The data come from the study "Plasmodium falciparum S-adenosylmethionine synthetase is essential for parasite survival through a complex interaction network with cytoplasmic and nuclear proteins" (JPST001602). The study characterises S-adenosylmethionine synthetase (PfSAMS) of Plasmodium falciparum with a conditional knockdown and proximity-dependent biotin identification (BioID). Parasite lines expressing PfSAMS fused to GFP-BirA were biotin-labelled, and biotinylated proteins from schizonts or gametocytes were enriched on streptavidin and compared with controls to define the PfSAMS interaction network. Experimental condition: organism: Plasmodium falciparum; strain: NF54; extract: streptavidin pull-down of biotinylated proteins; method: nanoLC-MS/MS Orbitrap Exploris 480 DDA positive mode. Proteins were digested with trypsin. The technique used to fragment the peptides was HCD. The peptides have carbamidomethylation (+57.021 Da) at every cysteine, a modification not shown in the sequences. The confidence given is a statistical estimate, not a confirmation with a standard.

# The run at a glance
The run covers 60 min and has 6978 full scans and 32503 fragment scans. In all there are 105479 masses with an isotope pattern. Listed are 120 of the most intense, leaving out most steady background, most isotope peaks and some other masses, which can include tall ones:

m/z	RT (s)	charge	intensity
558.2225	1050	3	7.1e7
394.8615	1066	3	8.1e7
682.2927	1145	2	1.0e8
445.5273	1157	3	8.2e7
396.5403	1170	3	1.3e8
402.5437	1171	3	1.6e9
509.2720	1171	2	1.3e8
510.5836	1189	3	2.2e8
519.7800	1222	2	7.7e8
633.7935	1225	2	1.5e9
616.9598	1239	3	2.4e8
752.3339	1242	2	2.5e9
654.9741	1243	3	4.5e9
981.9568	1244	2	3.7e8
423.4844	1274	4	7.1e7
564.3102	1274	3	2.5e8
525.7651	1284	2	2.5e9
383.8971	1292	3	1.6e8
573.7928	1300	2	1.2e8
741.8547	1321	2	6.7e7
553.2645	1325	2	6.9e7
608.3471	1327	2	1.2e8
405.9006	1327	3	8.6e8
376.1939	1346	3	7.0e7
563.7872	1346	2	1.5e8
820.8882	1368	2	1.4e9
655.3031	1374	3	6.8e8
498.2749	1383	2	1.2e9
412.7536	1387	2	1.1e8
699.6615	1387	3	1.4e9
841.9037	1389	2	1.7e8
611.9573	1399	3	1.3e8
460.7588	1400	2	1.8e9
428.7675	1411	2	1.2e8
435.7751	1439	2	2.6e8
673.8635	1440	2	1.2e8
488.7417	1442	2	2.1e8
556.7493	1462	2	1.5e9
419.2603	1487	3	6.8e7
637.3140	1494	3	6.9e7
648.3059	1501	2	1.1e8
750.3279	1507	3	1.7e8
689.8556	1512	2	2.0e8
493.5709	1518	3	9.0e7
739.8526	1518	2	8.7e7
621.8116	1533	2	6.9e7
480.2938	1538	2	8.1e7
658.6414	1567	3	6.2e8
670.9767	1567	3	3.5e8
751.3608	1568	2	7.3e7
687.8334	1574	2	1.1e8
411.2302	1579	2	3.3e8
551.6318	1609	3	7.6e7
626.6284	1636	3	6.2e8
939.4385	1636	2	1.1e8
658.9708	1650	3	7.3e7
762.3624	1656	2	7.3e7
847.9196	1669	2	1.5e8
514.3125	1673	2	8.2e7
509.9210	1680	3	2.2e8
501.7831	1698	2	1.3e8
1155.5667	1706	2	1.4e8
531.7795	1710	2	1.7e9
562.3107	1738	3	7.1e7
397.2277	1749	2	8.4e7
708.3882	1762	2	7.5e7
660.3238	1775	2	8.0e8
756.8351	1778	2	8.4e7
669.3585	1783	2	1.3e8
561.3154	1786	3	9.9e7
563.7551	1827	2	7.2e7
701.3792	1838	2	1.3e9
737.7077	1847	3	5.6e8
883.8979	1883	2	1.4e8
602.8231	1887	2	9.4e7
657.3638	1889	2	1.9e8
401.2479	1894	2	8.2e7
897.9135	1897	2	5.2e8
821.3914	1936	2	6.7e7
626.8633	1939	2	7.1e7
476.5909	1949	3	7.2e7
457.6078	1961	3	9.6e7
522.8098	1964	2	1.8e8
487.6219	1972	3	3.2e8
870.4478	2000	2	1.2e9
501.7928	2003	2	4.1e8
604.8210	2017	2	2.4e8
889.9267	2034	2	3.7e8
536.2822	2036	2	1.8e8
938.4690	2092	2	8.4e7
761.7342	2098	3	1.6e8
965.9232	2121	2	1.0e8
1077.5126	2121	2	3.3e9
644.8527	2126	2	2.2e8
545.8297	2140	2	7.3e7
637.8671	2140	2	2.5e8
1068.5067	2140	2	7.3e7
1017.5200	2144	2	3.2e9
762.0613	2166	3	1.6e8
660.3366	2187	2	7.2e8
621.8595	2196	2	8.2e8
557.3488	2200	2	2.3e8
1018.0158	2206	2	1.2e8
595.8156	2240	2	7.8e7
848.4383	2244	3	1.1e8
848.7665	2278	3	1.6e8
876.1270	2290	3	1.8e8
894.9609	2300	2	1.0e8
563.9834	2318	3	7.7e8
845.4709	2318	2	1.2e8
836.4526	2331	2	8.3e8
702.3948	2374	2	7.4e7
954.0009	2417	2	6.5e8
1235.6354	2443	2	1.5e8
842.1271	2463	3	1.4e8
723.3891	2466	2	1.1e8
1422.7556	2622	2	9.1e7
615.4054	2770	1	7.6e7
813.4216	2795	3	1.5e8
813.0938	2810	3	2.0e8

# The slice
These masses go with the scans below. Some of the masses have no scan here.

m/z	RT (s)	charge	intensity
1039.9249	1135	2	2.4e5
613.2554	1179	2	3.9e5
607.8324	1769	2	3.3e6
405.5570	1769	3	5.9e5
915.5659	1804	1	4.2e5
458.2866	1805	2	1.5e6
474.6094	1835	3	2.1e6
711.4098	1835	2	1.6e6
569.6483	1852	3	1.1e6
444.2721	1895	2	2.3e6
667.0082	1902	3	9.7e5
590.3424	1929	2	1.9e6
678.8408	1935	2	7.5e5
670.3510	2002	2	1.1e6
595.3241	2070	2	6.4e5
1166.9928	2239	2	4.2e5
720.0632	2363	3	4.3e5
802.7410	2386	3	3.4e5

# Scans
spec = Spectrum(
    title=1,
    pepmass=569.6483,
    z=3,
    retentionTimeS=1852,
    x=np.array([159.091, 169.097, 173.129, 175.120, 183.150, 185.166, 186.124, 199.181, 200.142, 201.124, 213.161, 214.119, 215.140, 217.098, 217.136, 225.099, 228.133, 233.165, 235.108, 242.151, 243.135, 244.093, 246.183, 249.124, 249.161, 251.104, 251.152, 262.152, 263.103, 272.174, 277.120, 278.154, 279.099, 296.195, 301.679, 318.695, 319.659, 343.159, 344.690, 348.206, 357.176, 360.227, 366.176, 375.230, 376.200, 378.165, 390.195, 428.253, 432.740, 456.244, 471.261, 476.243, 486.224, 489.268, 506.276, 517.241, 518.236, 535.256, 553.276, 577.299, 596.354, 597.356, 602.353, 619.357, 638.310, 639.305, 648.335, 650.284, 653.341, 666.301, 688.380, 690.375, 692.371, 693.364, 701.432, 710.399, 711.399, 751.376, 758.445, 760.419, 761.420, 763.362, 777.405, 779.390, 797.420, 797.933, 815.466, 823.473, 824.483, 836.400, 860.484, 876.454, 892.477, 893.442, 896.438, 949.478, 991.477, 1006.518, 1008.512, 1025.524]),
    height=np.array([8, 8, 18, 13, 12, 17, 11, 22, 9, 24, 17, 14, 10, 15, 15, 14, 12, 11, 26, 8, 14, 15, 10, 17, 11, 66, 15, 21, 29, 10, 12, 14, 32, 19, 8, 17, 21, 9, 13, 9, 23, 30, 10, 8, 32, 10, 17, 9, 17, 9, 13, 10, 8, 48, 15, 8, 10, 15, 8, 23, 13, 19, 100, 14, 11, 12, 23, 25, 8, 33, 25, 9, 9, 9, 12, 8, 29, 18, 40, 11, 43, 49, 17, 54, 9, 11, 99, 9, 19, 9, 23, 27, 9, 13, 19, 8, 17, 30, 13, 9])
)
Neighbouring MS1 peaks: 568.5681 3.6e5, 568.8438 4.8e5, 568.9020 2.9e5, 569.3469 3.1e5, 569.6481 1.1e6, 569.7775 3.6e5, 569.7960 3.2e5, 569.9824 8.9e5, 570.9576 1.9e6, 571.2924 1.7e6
Suggested sequence: LPIHSACLGGVLENVK, 99%
Fragment ions: a2 at 183.150; internal-GGV at 214.119; internal-LGG at 228.133; y2 at 246.183; y5(2+) at 301.679; internal-PIH at 348.206; internal-LEN at 357.176; y3 at 360.227; b7(2+) at 390.195; internal-VLEN at 456.244; y4-H2O at 471.261; y4 at 489.268; internal-PIHSA at 506.276; y5 at 602.353; b6 at 619.357; internal-PIHSAC at 666.301; y6 at 701.432; y7 at 758.445; b7 at 779.390; y15(2+) at 797.420; y8 at 815.466; b8 at 892.477; b10 at 1006.518
Likely interfering peptide: FDILDQEMK (2+), giving b2 at 263.103; y2 at 278.154; y4 at 535.256; y5 at 650.284; y7 at 876.454; y8 at 991.477

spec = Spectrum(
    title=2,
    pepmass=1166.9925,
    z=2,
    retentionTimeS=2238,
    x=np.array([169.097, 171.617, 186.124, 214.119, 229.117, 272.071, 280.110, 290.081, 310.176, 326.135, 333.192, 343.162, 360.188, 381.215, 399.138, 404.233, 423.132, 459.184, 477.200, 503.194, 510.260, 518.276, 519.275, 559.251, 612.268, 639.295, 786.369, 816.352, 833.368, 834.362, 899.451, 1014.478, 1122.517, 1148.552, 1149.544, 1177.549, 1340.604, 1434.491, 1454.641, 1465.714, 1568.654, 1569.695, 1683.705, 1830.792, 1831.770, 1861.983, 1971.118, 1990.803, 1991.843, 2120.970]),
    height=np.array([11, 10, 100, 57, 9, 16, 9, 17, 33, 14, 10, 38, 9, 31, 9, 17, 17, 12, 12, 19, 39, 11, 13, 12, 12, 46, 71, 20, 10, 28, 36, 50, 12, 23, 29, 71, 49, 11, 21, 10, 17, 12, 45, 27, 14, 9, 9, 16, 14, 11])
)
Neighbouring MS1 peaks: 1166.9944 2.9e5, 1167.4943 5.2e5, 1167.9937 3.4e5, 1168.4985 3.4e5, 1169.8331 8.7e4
Suggested sequence: NVECFDNNYYDIFEEAYK, 99%
Fragment ions: a2 at 186.124; b2 at 214.119; internal-VE at 229.117; internal-EC-H2O at 272.071; internal-EC at 290.081; y2 at 310.176; b3-NH3 at 326.135; b3 at 343.162; y3 at 381.215; internal-CFD at 423.132; internal-FEEA at 477.200; b4 at 503.194; y4 at 510.260; y5 at 639.295; y6 at 786.369; y13-H2O(2+) at 833.368; y7 at 899.451; y8 at 1014.478; y9 at 1177.549; y10 at 1340.604; y11 at 1454.641; y13 at 1683.705; y14 at 1830.792; y15 at 1990.803

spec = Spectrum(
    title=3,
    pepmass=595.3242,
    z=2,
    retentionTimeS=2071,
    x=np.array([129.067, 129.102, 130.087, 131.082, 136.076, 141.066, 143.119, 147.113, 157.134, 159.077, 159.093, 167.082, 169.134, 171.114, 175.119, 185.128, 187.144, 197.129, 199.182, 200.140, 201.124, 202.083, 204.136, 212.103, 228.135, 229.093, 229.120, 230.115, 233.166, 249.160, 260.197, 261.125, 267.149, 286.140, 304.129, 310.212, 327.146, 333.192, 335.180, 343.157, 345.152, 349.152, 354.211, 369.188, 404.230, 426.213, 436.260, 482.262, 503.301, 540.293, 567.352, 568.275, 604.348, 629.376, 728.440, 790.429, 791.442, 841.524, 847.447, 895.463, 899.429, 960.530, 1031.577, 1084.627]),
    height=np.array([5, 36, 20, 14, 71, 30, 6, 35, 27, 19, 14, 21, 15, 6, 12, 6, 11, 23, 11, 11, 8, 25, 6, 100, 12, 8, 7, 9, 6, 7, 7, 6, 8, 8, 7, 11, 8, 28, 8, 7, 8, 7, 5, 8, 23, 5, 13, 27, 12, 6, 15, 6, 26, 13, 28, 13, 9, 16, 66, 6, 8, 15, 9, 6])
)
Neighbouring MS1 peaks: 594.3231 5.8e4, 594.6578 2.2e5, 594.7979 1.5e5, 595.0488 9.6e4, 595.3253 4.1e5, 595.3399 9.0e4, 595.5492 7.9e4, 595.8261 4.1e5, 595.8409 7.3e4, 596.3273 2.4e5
Suggested sequence: QTILCAKNNK, 65%; else none of these, 35%
Fragment ions: y1-H2O at 129.102; y1-NH3 at 130.087; y1 at 147.113; b2-H2O at 212.103; b2 at 230.115; y4 at 503.301; y7 at 847.447; y8 at 960.530

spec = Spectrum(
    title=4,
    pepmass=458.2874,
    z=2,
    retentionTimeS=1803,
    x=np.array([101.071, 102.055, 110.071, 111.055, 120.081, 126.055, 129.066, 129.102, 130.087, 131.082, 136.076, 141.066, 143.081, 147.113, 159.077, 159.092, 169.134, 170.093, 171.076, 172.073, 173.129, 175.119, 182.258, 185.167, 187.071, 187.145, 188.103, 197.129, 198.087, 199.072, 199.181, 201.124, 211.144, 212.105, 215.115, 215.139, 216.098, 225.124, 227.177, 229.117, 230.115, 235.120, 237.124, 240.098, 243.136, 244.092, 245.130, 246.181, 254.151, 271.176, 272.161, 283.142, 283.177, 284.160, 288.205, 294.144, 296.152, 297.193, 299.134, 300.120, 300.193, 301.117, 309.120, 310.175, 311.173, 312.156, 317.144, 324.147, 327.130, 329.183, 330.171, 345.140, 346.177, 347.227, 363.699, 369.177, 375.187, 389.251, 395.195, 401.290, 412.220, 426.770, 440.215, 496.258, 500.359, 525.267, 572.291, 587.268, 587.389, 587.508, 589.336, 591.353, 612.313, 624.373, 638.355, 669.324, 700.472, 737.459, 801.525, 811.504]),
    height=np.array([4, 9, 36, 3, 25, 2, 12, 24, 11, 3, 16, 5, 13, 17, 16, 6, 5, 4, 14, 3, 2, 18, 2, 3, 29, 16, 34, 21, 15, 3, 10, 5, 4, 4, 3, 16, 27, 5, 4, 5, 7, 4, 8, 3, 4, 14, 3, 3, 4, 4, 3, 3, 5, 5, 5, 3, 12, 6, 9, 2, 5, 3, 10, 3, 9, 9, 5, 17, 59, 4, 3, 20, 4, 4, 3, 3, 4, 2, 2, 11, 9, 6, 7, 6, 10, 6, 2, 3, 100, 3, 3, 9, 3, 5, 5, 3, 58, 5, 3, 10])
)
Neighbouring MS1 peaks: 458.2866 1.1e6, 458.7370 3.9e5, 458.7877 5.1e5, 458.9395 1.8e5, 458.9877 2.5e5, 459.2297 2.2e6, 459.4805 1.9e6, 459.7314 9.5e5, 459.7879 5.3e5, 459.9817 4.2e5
Suggested sequence: NTISVLLR, 99%
Fragment ions: y1 at 175.119; a2 at 188.103; b2-H2O at 198.087; b2-NH3 at 199.072; b2 at 216.098; y2-NH3 at 271.176; y2 at 288.205; internal-ISV at 300.193; b3-H2O at 311.173; b3-NH3 at 312.156; b3 at 329.183; y3 at 401.290; y4 at 500.359; y5 at 587.389; y6 at 700.472; y7 at 801.525

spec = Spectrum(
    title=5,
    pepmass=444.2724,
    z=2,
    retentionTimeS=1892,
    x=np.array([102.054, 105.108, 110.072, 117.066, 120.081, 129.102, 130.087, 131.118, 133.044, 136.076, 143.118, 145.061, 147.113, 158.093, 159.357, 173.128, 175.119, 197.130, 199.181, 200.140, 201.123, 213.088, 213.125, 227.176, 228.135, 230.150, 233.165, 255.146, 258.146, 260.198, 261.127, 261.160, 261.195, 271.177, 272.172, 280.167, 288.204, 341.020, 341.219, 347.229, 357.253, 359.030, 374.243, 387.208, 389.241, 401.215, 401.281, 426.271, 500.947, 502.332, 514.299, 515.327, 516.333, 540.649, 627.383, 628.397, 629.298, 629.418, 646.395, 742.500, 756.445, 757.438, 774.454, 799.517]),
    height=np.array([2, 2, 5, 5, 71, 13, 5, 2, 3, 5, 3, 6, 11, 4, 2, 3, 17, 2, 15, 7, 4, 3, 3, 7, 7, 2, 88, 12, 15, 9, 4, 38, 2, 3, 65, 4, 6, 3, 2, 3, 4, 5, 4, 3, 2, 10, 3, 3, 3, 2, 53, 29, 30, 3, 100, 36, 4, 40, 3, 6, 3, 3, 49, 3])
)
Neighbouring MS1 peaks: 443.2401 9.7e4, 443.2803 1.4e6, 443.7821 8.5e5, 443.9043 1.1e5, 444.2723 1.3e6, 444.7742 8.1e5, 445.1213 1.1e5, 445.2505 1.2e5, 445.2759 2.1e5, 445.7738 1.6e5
Suggested sequence: IFILEPR, 99%
Fragment ions: imm. E at 102.054; imm. F at 120.081; y1-NH3 at 158.093; y1 at 175.119; internal-IL-CO at 199.181; internal-IL at 227.176; a2 at 233.165; y2-NH3 at 255.146; b2 at 261.160; y2 at 272.172; b3 at 374.243; y3 at 401.215; y4 at 514.299; y5 at 627.383; y6-H2O at 756.445; y6 at 774.454

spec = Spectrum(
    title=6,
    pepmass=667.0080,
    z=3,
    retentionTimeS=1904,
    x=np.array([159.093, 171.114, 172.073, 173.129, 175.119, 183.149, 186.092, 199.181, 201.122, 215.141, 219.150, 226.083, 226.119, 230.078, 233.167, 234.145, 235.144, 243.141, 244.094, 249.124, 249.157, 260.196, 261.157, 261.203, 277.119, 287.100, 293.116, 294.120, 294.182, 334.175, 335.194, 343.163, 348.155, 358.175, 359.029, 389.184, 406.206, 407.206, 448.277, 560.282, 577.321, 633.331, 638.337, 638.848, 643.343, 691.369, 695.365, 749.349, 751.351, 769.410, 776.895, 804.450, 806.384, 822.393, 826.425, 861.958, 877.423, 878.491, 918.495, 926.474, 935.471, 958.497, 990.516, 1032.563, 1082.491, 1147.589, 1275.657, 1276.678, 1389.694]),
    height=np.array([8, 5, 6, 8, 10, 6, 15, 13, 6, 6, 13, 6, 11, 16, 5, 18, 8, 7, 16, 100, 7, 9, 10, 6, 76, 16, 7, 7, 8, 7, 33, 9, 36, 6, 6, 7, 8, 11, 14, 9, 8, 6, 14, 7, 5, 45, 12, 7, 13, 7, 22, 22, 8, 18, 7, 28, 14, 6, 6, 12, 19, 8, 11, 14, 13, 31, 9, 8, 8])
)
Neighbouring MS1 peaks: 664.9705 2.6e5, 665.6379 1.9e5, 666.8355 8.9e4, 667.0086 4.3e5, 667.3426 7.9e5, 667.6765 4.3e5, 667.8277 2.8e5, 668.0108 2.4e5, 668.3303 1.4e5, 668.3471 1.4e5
Suggested sequence: FEAVYNKDDLINEITSK, 99%
Fragment ions: y3-H2O(2+) at 159.093; internal-AV at 171.114; internal-IT at 215.141; internal-NE-H2O at 226.083; y2 at 234.145; internal-NE at 244.094; a2 at 249.124; b2 at 277.119; internal-AVY at 334.175; y3 at 335.194; b3 at 348.155; internal-NKD at 358.175; y4 at 448.277; y5 at 577.321; y11(2+) at 638.337; y6 at 691.369; y12(2+) at 695.365; y13(2+) at 776.895; y7 at 804.450; y14(2+) at 826.425; y15(2+) at 861.958; y16(2+) at 926.474; y9 at 1032.563; b9 at 1082.491; y10 at 1147.589

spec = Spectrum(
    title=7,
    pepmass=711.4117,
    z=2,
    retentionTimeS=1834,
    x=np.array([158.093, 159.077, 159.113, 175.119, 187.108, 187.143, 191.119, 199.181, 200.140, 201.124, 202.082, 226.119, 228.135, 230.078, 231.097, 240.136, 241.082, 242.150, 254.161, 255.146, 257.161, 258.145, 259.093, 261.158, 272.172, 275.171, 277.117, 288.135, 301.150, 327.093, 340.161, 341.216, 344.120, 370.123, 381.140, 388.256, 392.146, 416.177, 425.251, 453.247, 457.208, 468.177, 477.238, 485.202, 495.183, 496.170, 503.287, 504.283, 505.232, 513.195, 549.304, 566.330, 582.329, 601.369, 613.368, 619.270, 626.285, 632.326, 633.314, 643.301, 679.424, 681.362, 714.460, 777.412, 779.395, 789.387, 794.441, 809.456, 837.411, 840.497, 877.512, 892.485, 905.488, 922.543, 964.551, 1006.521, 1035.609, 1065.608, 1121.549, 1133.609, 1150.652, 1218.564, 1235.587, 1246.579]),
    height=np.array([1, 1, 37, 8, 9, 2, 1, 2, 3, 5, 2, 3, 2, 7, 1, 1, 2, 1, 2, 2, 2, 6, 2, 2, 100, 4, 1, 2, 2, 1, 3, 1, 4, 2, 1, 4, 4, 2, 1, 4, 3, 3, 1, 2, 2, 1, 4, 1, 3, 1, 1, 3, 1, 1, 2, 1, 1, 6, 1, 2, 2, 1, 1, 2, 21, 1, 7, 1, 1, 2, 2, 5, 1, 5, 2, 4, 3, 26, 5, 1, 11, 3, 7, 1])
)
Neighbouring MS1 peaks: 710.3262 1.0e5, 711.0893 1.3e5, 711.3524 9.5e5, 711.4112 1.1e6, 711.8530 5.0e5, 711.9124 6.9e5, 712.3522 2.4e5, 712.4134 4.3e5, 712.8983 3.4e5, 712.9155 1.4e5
Suggested sequence: DLKPQNLLIDPR, 99%
Fragment ions: y1-NH3 at 158.093; y1 at 175.119; internal-NL-CO at 200.140; a2 at 201.124; internal-PQ at 226.119; internal-NL at 228.135; y2-H2O at 254.161; y2-NH3 at 255.146; y2 at 272.172; internal-PQN at 340.161; internal-PQNL at 453.247; internal-PQNLL at 566.330; b5 at 582.329; y5 at 613.368; b7 at 809.456; y7 at 840.497; b8 at 922.543; y9 at 1065.608; b10 at 1150.652
Likely interfering peptide: SVNDNIFEDIQK (2+), giving b2 at 187.108; y2 at 275.171; b3 at 301.150; y3 at 388.256; b4 at 416.177; y4 at 503.287; y5 at 632.326; y6 at 779.395; y7 at 892.485; y8 at 1006.521; y9 at 1121.549; y10 at 1235.587

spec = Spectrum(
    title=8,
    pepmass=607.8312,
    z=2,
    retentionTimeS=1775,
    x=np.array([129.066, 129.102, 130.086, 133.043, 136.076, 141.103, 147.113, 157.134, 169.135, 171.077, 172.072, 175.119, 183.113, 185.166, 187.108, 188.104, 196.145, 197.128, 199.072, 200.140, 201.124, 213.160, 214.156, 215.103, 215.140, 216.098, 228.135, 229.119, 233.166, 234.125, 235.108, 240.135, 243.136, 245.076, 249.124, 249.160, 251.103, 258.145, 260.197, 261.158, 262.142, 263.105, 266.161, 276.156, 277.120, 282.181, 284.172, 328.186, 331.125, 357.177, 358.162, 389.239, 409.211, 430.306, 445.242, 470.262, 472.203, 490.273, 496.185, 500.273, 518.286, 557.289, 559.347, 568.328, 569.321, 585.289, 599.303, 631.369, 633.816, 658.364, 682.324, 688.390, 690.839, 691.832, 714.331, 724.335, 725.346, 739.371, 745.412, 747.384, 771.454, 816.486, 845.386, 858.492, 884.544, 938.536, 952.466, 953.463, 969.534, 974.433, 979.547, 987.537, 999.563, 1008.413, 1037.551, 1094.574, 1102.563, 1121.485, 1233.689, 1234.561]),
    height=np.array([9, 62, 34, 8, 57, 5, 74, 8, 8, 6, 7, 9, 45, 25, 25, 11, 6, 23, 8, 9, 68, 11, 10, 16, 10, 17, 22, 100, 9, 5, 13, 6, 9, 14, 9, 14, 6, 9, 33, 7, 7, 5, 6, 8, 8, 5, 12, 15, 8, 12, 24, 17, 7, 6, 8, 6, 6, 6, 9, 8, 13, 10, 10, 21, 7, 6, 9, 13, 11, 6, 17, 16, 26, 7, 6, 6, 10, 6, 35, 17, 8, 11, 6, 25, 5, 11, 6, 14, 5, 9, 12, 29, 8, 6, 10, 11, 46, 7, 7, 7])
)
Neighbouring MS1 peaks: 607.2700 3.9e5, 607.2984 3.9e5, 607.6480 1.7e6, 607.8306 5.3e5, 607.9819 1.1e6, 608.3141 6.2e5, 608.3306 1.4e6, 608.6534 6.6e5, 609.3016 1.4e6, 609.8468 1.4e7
Suggested sequence: NTDIINFIHK, 90%
Fragment ions: y1-H2O at 129.102; y1-NH3 at 130.086; y1 at 147.113; a2 at 188.104; b2-NH3 at 199.072; b2 at 216.098; y2-H2O at 266.161; y2 at 284.172; b3 at 331.125; b5 at 557.289; y5 at 658.364; y6 at 771.454; y7 at 884.544; y8 at 999.563
Likely interfering peptide: LDVLNGDDYKEEGILK (3+), giving b2 at 229.119; y2 at 260.197; b3 at 328.186; y4 at 430.306; y5 at 559.347; y6 at 688.390; y7 at 816.486; y8 at 979.547; y9 at 1094.574

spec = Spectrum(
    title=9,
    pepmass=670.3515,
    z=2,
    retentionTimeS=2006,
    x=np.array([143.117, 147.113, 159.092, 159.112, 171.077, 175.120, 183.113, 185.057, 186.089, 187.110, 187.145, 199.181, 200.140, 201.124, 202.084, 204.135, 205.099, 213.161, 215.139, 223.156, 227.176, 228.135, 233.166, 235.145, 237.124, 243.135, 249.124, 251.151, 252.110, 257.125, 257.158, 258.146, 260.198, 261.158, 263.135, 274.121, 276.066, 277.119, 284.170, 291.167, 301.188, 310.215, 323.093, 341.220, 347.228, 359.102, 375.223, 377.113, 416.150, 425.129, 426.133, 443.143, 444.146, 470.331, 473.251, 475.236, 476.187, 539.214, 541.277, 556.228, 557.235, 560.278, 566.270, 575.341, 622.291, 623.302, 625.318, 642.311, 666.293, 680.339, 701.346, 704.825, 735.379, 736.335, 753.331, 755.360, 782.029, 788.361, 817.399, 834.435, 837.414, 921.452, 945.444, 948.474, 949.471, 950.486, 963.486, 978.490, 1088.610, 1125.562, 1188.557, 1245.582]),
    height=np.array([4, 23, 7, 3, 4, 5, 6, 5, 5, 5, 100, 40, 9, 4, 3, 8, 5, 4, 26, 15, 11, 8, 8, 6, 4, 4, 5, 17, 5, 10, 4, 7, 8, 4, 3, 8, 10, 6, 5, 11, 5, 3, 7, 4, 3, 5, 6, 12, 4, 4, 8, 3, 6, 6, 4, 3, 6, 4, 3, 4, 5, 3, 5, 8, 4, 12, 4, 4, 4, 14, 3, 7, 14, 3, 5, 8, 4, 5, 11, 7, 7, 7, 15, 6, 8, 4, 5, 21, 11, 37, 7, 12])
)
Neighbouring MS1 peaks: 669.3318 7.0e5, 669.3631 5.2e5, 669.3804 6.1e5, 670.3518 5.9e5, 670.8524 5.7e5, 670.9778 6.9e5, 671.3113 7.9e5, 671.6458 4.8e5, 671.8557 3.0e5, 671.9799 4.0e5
Suggested sequence: TIFGSVCSIDLK, 99%
Fragment ions: y1 at 147.113; a2 at 187.145; b2 at 215.139; y2 at 260.198; y3 at 375.223; y5 at 575.341; y6 at 735.379; y7-NH3 at 817.399; y7 at 834.435; y9 at 978.490; y10 at 1125.562

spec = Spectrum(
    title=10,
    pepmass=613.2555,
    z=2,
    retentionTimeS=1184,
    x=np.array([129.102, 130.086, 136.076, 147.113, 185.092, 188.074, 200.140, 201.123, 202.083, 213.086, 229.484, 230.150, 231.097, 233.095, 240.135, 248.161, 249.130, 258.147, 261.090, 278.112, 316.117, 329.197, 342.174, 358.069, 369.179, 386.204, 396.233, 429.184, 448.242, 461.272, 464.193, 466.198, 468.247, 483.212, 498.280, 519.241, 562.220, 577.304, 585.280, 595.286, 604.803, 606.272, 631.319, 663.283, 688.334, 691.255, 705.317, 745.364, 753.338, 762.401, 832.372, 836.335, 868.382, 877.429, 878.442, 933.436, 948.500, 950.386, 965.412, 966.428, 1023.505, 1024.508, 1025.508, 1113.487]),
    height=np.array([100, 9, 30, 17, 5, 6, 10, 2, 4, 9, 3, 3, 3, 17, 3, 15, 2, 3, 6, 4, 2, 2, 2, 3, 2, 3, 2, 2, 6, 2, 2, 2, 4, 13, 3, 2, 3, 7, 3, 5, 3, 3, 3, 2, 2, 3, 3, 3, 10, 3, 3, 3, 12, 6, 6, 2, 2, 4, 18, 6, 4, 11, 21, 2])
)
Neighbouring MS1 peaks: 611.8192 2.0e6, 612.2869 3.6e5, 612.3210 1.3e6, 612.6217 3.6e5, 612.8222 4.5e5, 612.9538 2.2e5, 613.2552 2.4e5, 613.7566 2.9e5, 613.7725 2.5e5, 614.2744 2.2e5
Suggested sequence: MEPDFSDEQK, 99%
Fragment ions: y1-H2O at 129.102; y1-NH3 at 130.086; y1 at 147.113; a2 at 233.095; y2-NH3 at 258.147; b2 at 261.090; y3-H2O at 386.204; y8(2+) at 483.212; y4 at 519.241; y5 at 606.272; internal-PDFSDE at 691.255; y6 at 753.338; y7 at 868.382; y8 at 965.412

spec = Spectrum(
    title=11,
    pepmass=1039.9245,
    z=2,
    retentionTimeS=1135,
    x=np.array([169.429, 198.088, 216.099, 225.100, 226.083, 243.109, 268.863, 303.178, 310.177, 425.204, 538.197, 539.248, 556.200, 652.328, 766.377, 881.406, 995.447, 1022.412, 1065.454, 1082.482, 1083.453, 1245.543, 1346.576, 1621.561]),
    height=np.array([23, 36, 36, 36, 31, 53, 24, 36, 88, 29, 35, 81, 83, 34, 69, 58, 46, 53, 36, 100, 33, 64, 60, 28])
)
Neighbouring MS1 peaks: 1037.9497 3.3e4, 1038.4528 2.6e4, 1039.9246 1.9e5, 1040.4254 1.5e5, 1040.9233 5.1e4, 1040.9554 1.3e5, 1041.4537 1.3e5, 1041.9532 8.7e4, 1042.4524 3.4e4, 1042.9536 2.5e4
Suggested sequence: QNTNDCTYSNDNINDYK, 99%
Fragment ions: internal-NT-H2O at 198.088; internal-NT at 216.099; b2-H2O at 225.100; b2-NH3 at 226.083; b2 at 243.109; y2 at 310.177; y3 at 425.204; y4 at 539.248; b5-NH3 at 556.200; y5 at 652.328; y6 at 766.377; y7 at 881.406; y8 at 995.447; y9-NH3 at 1065.454; y9 at 1082.482; y10 at 1245.543; y11 at 1346.576

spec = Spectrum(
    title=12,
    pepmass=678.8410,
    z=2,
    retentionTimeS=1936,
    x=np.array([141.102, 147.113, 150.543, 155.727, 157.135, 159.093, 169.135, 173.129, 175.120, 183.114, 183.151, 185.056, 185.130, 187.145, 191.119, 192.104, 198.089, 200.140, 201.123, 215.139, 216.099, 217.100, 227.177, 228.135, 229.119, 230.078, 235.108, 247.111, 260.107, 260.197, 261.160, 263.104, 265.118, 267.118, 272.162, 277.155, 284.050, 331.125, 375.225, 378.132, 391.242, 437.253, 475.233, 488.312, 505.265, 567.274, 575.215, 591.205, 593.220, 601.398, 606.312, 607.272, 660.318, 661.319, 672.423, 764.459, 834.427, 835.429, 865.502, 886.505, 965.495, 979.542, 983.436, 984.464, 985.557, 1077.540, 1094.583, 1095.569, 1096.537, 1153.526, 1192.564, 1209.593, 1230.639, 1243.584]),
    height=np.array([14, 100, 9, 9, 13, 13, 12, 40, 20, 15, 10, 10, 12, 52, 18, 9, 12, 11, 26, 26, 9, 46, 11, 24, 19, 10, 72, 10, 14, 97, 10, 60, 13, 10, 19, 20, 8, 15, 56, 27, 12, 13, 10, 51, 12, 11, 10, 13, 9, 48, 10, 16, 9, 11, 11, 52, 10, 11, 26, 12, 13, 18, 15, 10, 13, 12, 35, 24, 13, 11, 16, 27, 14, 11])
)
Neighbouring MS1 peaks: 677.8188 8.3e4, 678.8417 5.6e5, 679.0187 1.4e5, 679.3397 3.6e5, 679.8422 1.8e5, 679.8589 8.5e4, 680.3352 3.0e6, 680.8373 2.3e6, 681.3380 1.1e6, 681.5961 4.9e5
Suggested sequence: FDDNTYIIDIK, 99%
Fragment ions: y1 at 147.113; internal-NT-H2O at 198.089; internal-ID-CO at 201.123; internal-NT at 216.099; internal-II at 227.177; internal-ID at 229.119; internal-DN at 230.078; a2 at 235.108; internal-TY-H2O at 247.111; y2 at 260.197; b2 at 263.104; internal-TY at 265.118; internal-YI at 277.155; internal-DNT at 331.125; y3 at 375.225; b3 at 378.132; y4 at 488.312; internal-YIID at 505.265; b5-H2O at 575.215; b5 at 593.220; y5 at 601.398; y6 at 764.459; y7 at 865.502; y8 at 979.542; y9-NH3 at 1077.540; y9 at 1094.583; b10-H2O at 1192.564; y10 at 1209.593

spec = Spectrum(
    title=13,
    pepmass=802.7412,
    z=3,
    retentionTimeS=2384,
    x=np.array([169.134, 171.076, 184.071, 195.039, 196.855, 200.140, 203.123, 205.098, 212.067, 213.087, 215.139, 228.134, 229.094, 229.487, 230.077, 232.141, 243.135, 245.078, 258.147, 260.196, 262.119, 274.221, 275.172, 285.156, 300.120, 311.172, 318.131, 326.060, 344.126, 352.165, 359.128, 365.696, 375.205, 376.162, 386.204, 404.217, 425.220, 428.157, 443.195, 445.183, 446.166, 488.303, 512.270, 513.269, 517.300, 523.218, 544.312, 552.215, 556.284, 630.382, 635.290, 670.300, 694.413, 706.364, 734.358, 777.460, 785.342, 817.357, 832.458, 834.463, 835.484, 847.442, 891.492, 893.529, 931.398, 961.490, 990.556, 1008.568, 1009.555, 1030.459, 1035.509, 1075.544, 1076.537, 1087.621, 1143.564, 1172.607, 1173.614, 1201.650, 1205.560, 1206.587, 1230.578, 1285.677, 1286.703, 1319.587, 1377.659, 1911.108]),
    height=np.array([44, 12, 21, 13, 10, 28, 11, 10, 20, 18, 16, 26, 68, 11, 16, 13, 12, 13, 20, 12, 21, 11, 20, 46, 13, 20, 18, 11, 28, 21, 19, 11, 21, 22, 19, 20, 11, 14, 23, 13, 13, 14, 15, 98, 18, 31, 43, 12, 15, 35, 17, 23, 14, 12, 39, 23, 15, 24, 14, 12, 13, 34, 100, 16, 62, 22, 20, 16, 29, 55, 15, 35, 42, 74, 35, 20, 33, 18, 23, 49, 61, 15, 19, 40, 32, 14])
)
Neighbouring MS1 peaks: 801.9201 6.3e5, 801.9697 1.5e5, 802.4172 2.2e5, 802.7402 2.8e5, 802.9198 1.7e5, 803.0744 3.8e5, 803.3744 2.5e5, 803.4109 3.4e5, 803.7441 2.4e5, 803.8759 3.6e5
Suggested sequence: KYPDMVINDENPVNFLLEQK, 99%
Fragment ions: y2-NH3 at 258.147; y2 at 275.172; internal-NPV at 311.172; internal-PDM at 344.126; internal-NFL at 375.205; y3-H2O at 386.204; y3 at 404.217; internal-PDMV at 443.195; y4 at 517.300; y9(2+) at 544.312; internal-PDMVI at 556.284; y5 at 630.382; b5 at 635.290; a6 at 706.364; b6 at 734.358; y6 at 777.460; b7 at 847.442; y7 at 891.492; b8 at 961.490; y8 at 990.556; y9 at 1087.621; y10 at 1201.650; b10 at 1205.560; b11 at 1319.587
Likely interfering peptide: NNFSLVNFFSCEK (2+), giving b2 at 229.094; b3 at 376.162; y4 at 523.218; y6 at 817.357; y7 at 931.398; y11 at 1377.659

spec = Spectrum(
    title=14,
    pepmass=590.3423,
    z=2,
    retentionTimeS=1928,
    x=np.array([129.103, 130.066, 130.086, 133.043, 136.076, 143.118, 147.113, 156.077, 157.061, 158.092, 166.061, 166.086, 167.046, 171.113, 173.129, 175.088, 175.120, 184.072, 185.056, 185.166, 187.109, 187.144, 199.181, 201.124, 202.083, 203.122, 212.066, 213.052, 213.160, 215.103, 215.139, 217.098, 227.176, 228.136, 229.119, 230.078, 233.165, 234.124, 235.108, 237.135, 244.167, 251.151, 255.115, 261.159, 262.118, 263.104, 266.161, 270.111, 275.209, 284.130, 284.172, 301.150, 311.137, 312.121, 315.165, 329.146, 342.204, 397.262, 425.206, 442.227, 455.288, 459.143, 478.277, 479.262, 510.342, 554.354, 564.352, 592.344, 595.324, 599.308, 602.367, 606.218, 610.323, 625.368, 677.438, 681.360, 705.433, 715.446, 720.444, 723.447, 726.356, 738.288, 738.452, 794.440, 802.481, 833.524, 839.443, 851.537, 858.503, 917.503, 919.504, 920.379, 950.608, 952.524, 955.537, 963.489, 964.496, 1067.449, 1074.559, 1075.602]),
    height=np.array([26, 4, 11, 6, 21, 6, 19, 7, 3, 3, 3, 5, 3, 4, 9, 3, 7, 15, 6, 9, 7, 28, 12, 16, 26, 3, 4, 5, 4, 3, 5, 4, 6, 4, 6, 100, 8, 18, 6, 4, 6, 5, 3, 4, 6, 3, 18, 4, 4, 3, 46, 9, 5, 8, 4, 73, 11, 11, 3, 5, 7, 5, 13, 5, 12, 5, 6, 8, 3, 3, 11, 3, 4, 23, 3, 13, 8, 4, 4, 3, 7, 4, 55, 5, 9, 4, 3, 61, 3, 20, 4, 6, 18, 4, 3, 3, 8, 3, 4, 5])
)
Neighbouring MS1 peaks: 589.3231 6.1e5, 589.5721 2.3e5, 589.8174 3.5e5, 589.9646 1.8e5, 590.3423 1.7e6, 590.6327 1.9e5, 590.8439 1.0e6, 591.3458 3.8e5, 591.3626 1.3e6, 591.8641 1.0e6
Suggested sequence: NDVILDIIHK, 99%
Fragment ions: y1-H2O at 129.103; y1-NH3 at 130.086; y1 at 147.113; internal-VI-CO at 185.166; internal-DV-CO at 187.109; internal-IL-CO at 199.181; internal-LD-CO at 201.124; a2 at 202.083; b2-H2O at 212.066; b2-NH3 at 213.052; internal-VI at 213.160; internal-DV at 215.103; internal-IL at 227.176; internal-LD at 229.119; b2 at 230.078; internal-IH at 251.151; y2-H2O at 266.161; y2 at 284.172; a3 at 301.150; b3-H2O at 311.137; b3-NH3 at 312.121; b3 at 329.146; internal-ILD at 342.204; b4-NH3 at 425.206; b4 at 442.227; internal-ILDI at 455.288; internal-DIIH at 479.262; y4 at 510.342; y5 at 625.368; y6-H2O at 720.444; y6 at 738.452; y7-H2O at 833.524; y7 at 851.537; y8 at 950.608

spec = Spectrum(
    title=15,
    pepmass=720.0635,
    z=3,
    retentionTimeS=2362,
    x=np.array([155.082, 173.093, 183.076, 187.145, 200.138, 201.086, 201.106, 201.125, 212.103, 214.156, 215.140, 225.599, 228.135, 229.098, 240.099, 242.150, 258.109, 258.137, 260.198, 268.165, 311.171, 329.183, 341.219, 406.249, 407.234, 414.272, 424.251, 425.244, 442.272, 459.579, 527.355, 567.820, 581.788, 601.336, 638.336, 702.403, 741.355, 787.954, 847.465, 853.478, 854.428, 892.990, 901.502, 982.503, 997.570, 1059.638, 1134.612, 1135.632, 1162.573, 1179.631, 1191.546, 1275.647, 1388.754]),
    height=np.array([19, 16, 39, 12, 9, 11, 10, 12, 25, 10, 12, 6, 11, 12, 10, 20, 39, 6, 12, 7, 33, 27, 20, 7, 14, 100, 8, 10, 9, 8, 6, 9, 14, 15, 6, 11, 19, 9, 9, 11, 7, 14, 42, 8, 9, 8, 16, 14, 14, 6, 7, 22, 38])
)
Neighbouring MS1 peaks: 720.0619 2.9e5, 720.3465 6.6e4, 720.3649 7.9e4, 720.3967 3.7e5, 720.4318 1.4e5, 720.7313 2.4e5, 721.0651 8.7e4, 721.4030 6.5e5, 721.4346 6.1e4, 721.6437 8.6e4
Suggested sequence: EAGVPMVNLLHNENIIPGIK, 90%
Fragment ions: internal-PG at 155.082; a2 at 173.093; b2-H2O at 183.076; internal-NL-CO at 200.138; b2 at 201.086; internal-NL at 228.135; b3-H2O at 240.099; b3 at 258.109; y2 at 260.198; internal-IPG at 268.165; internal-NLL at 341.219; y4 at 414.272; y8(2+) at 442.272; y5 at 527.355; y10(2+) at 567.820; b12(2+) at 638.336; y16-NH3(2+) at 892.990; y16(2+) at 901.502; y9 at 997.570; y10 at 1134.612; b12 at 1275.647

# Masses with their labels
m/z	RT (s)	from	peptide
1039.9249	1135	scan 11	QNTNDCTYSNDNINDYK
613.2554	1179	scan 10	MEPDFSDEQK
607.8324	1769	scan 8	NTDIINFIHK
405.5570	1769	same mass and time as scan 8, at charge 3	NTDIINFIHK
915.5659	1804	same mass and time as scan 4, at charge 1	NTISVLLR
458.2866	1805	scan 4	NTISVLLR
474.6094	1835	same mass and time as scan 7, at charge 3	DLKPQNLLIDPR
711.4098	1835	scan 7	DLKPQNLLIDPR
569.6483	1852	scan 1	LPIHSACLGGVLENVK
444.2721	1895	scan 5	IFILEPR
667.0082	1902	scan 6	FEAVYNKDDLINEITSK
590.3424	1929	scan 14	NDVILDIIHK
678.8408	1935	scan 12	FDDNTYIIDIK
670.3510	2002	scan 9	TIFGSVCSIDLK
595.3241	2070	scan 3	QTILCAKNNK (uncertain)
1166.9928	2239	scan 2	NVECFDNNYYDIFEEAYK
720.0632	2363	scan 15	EAGVPMVNLLHNENIIPGIK
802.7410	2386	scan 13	KYPDMVINDENPVNFLLEQK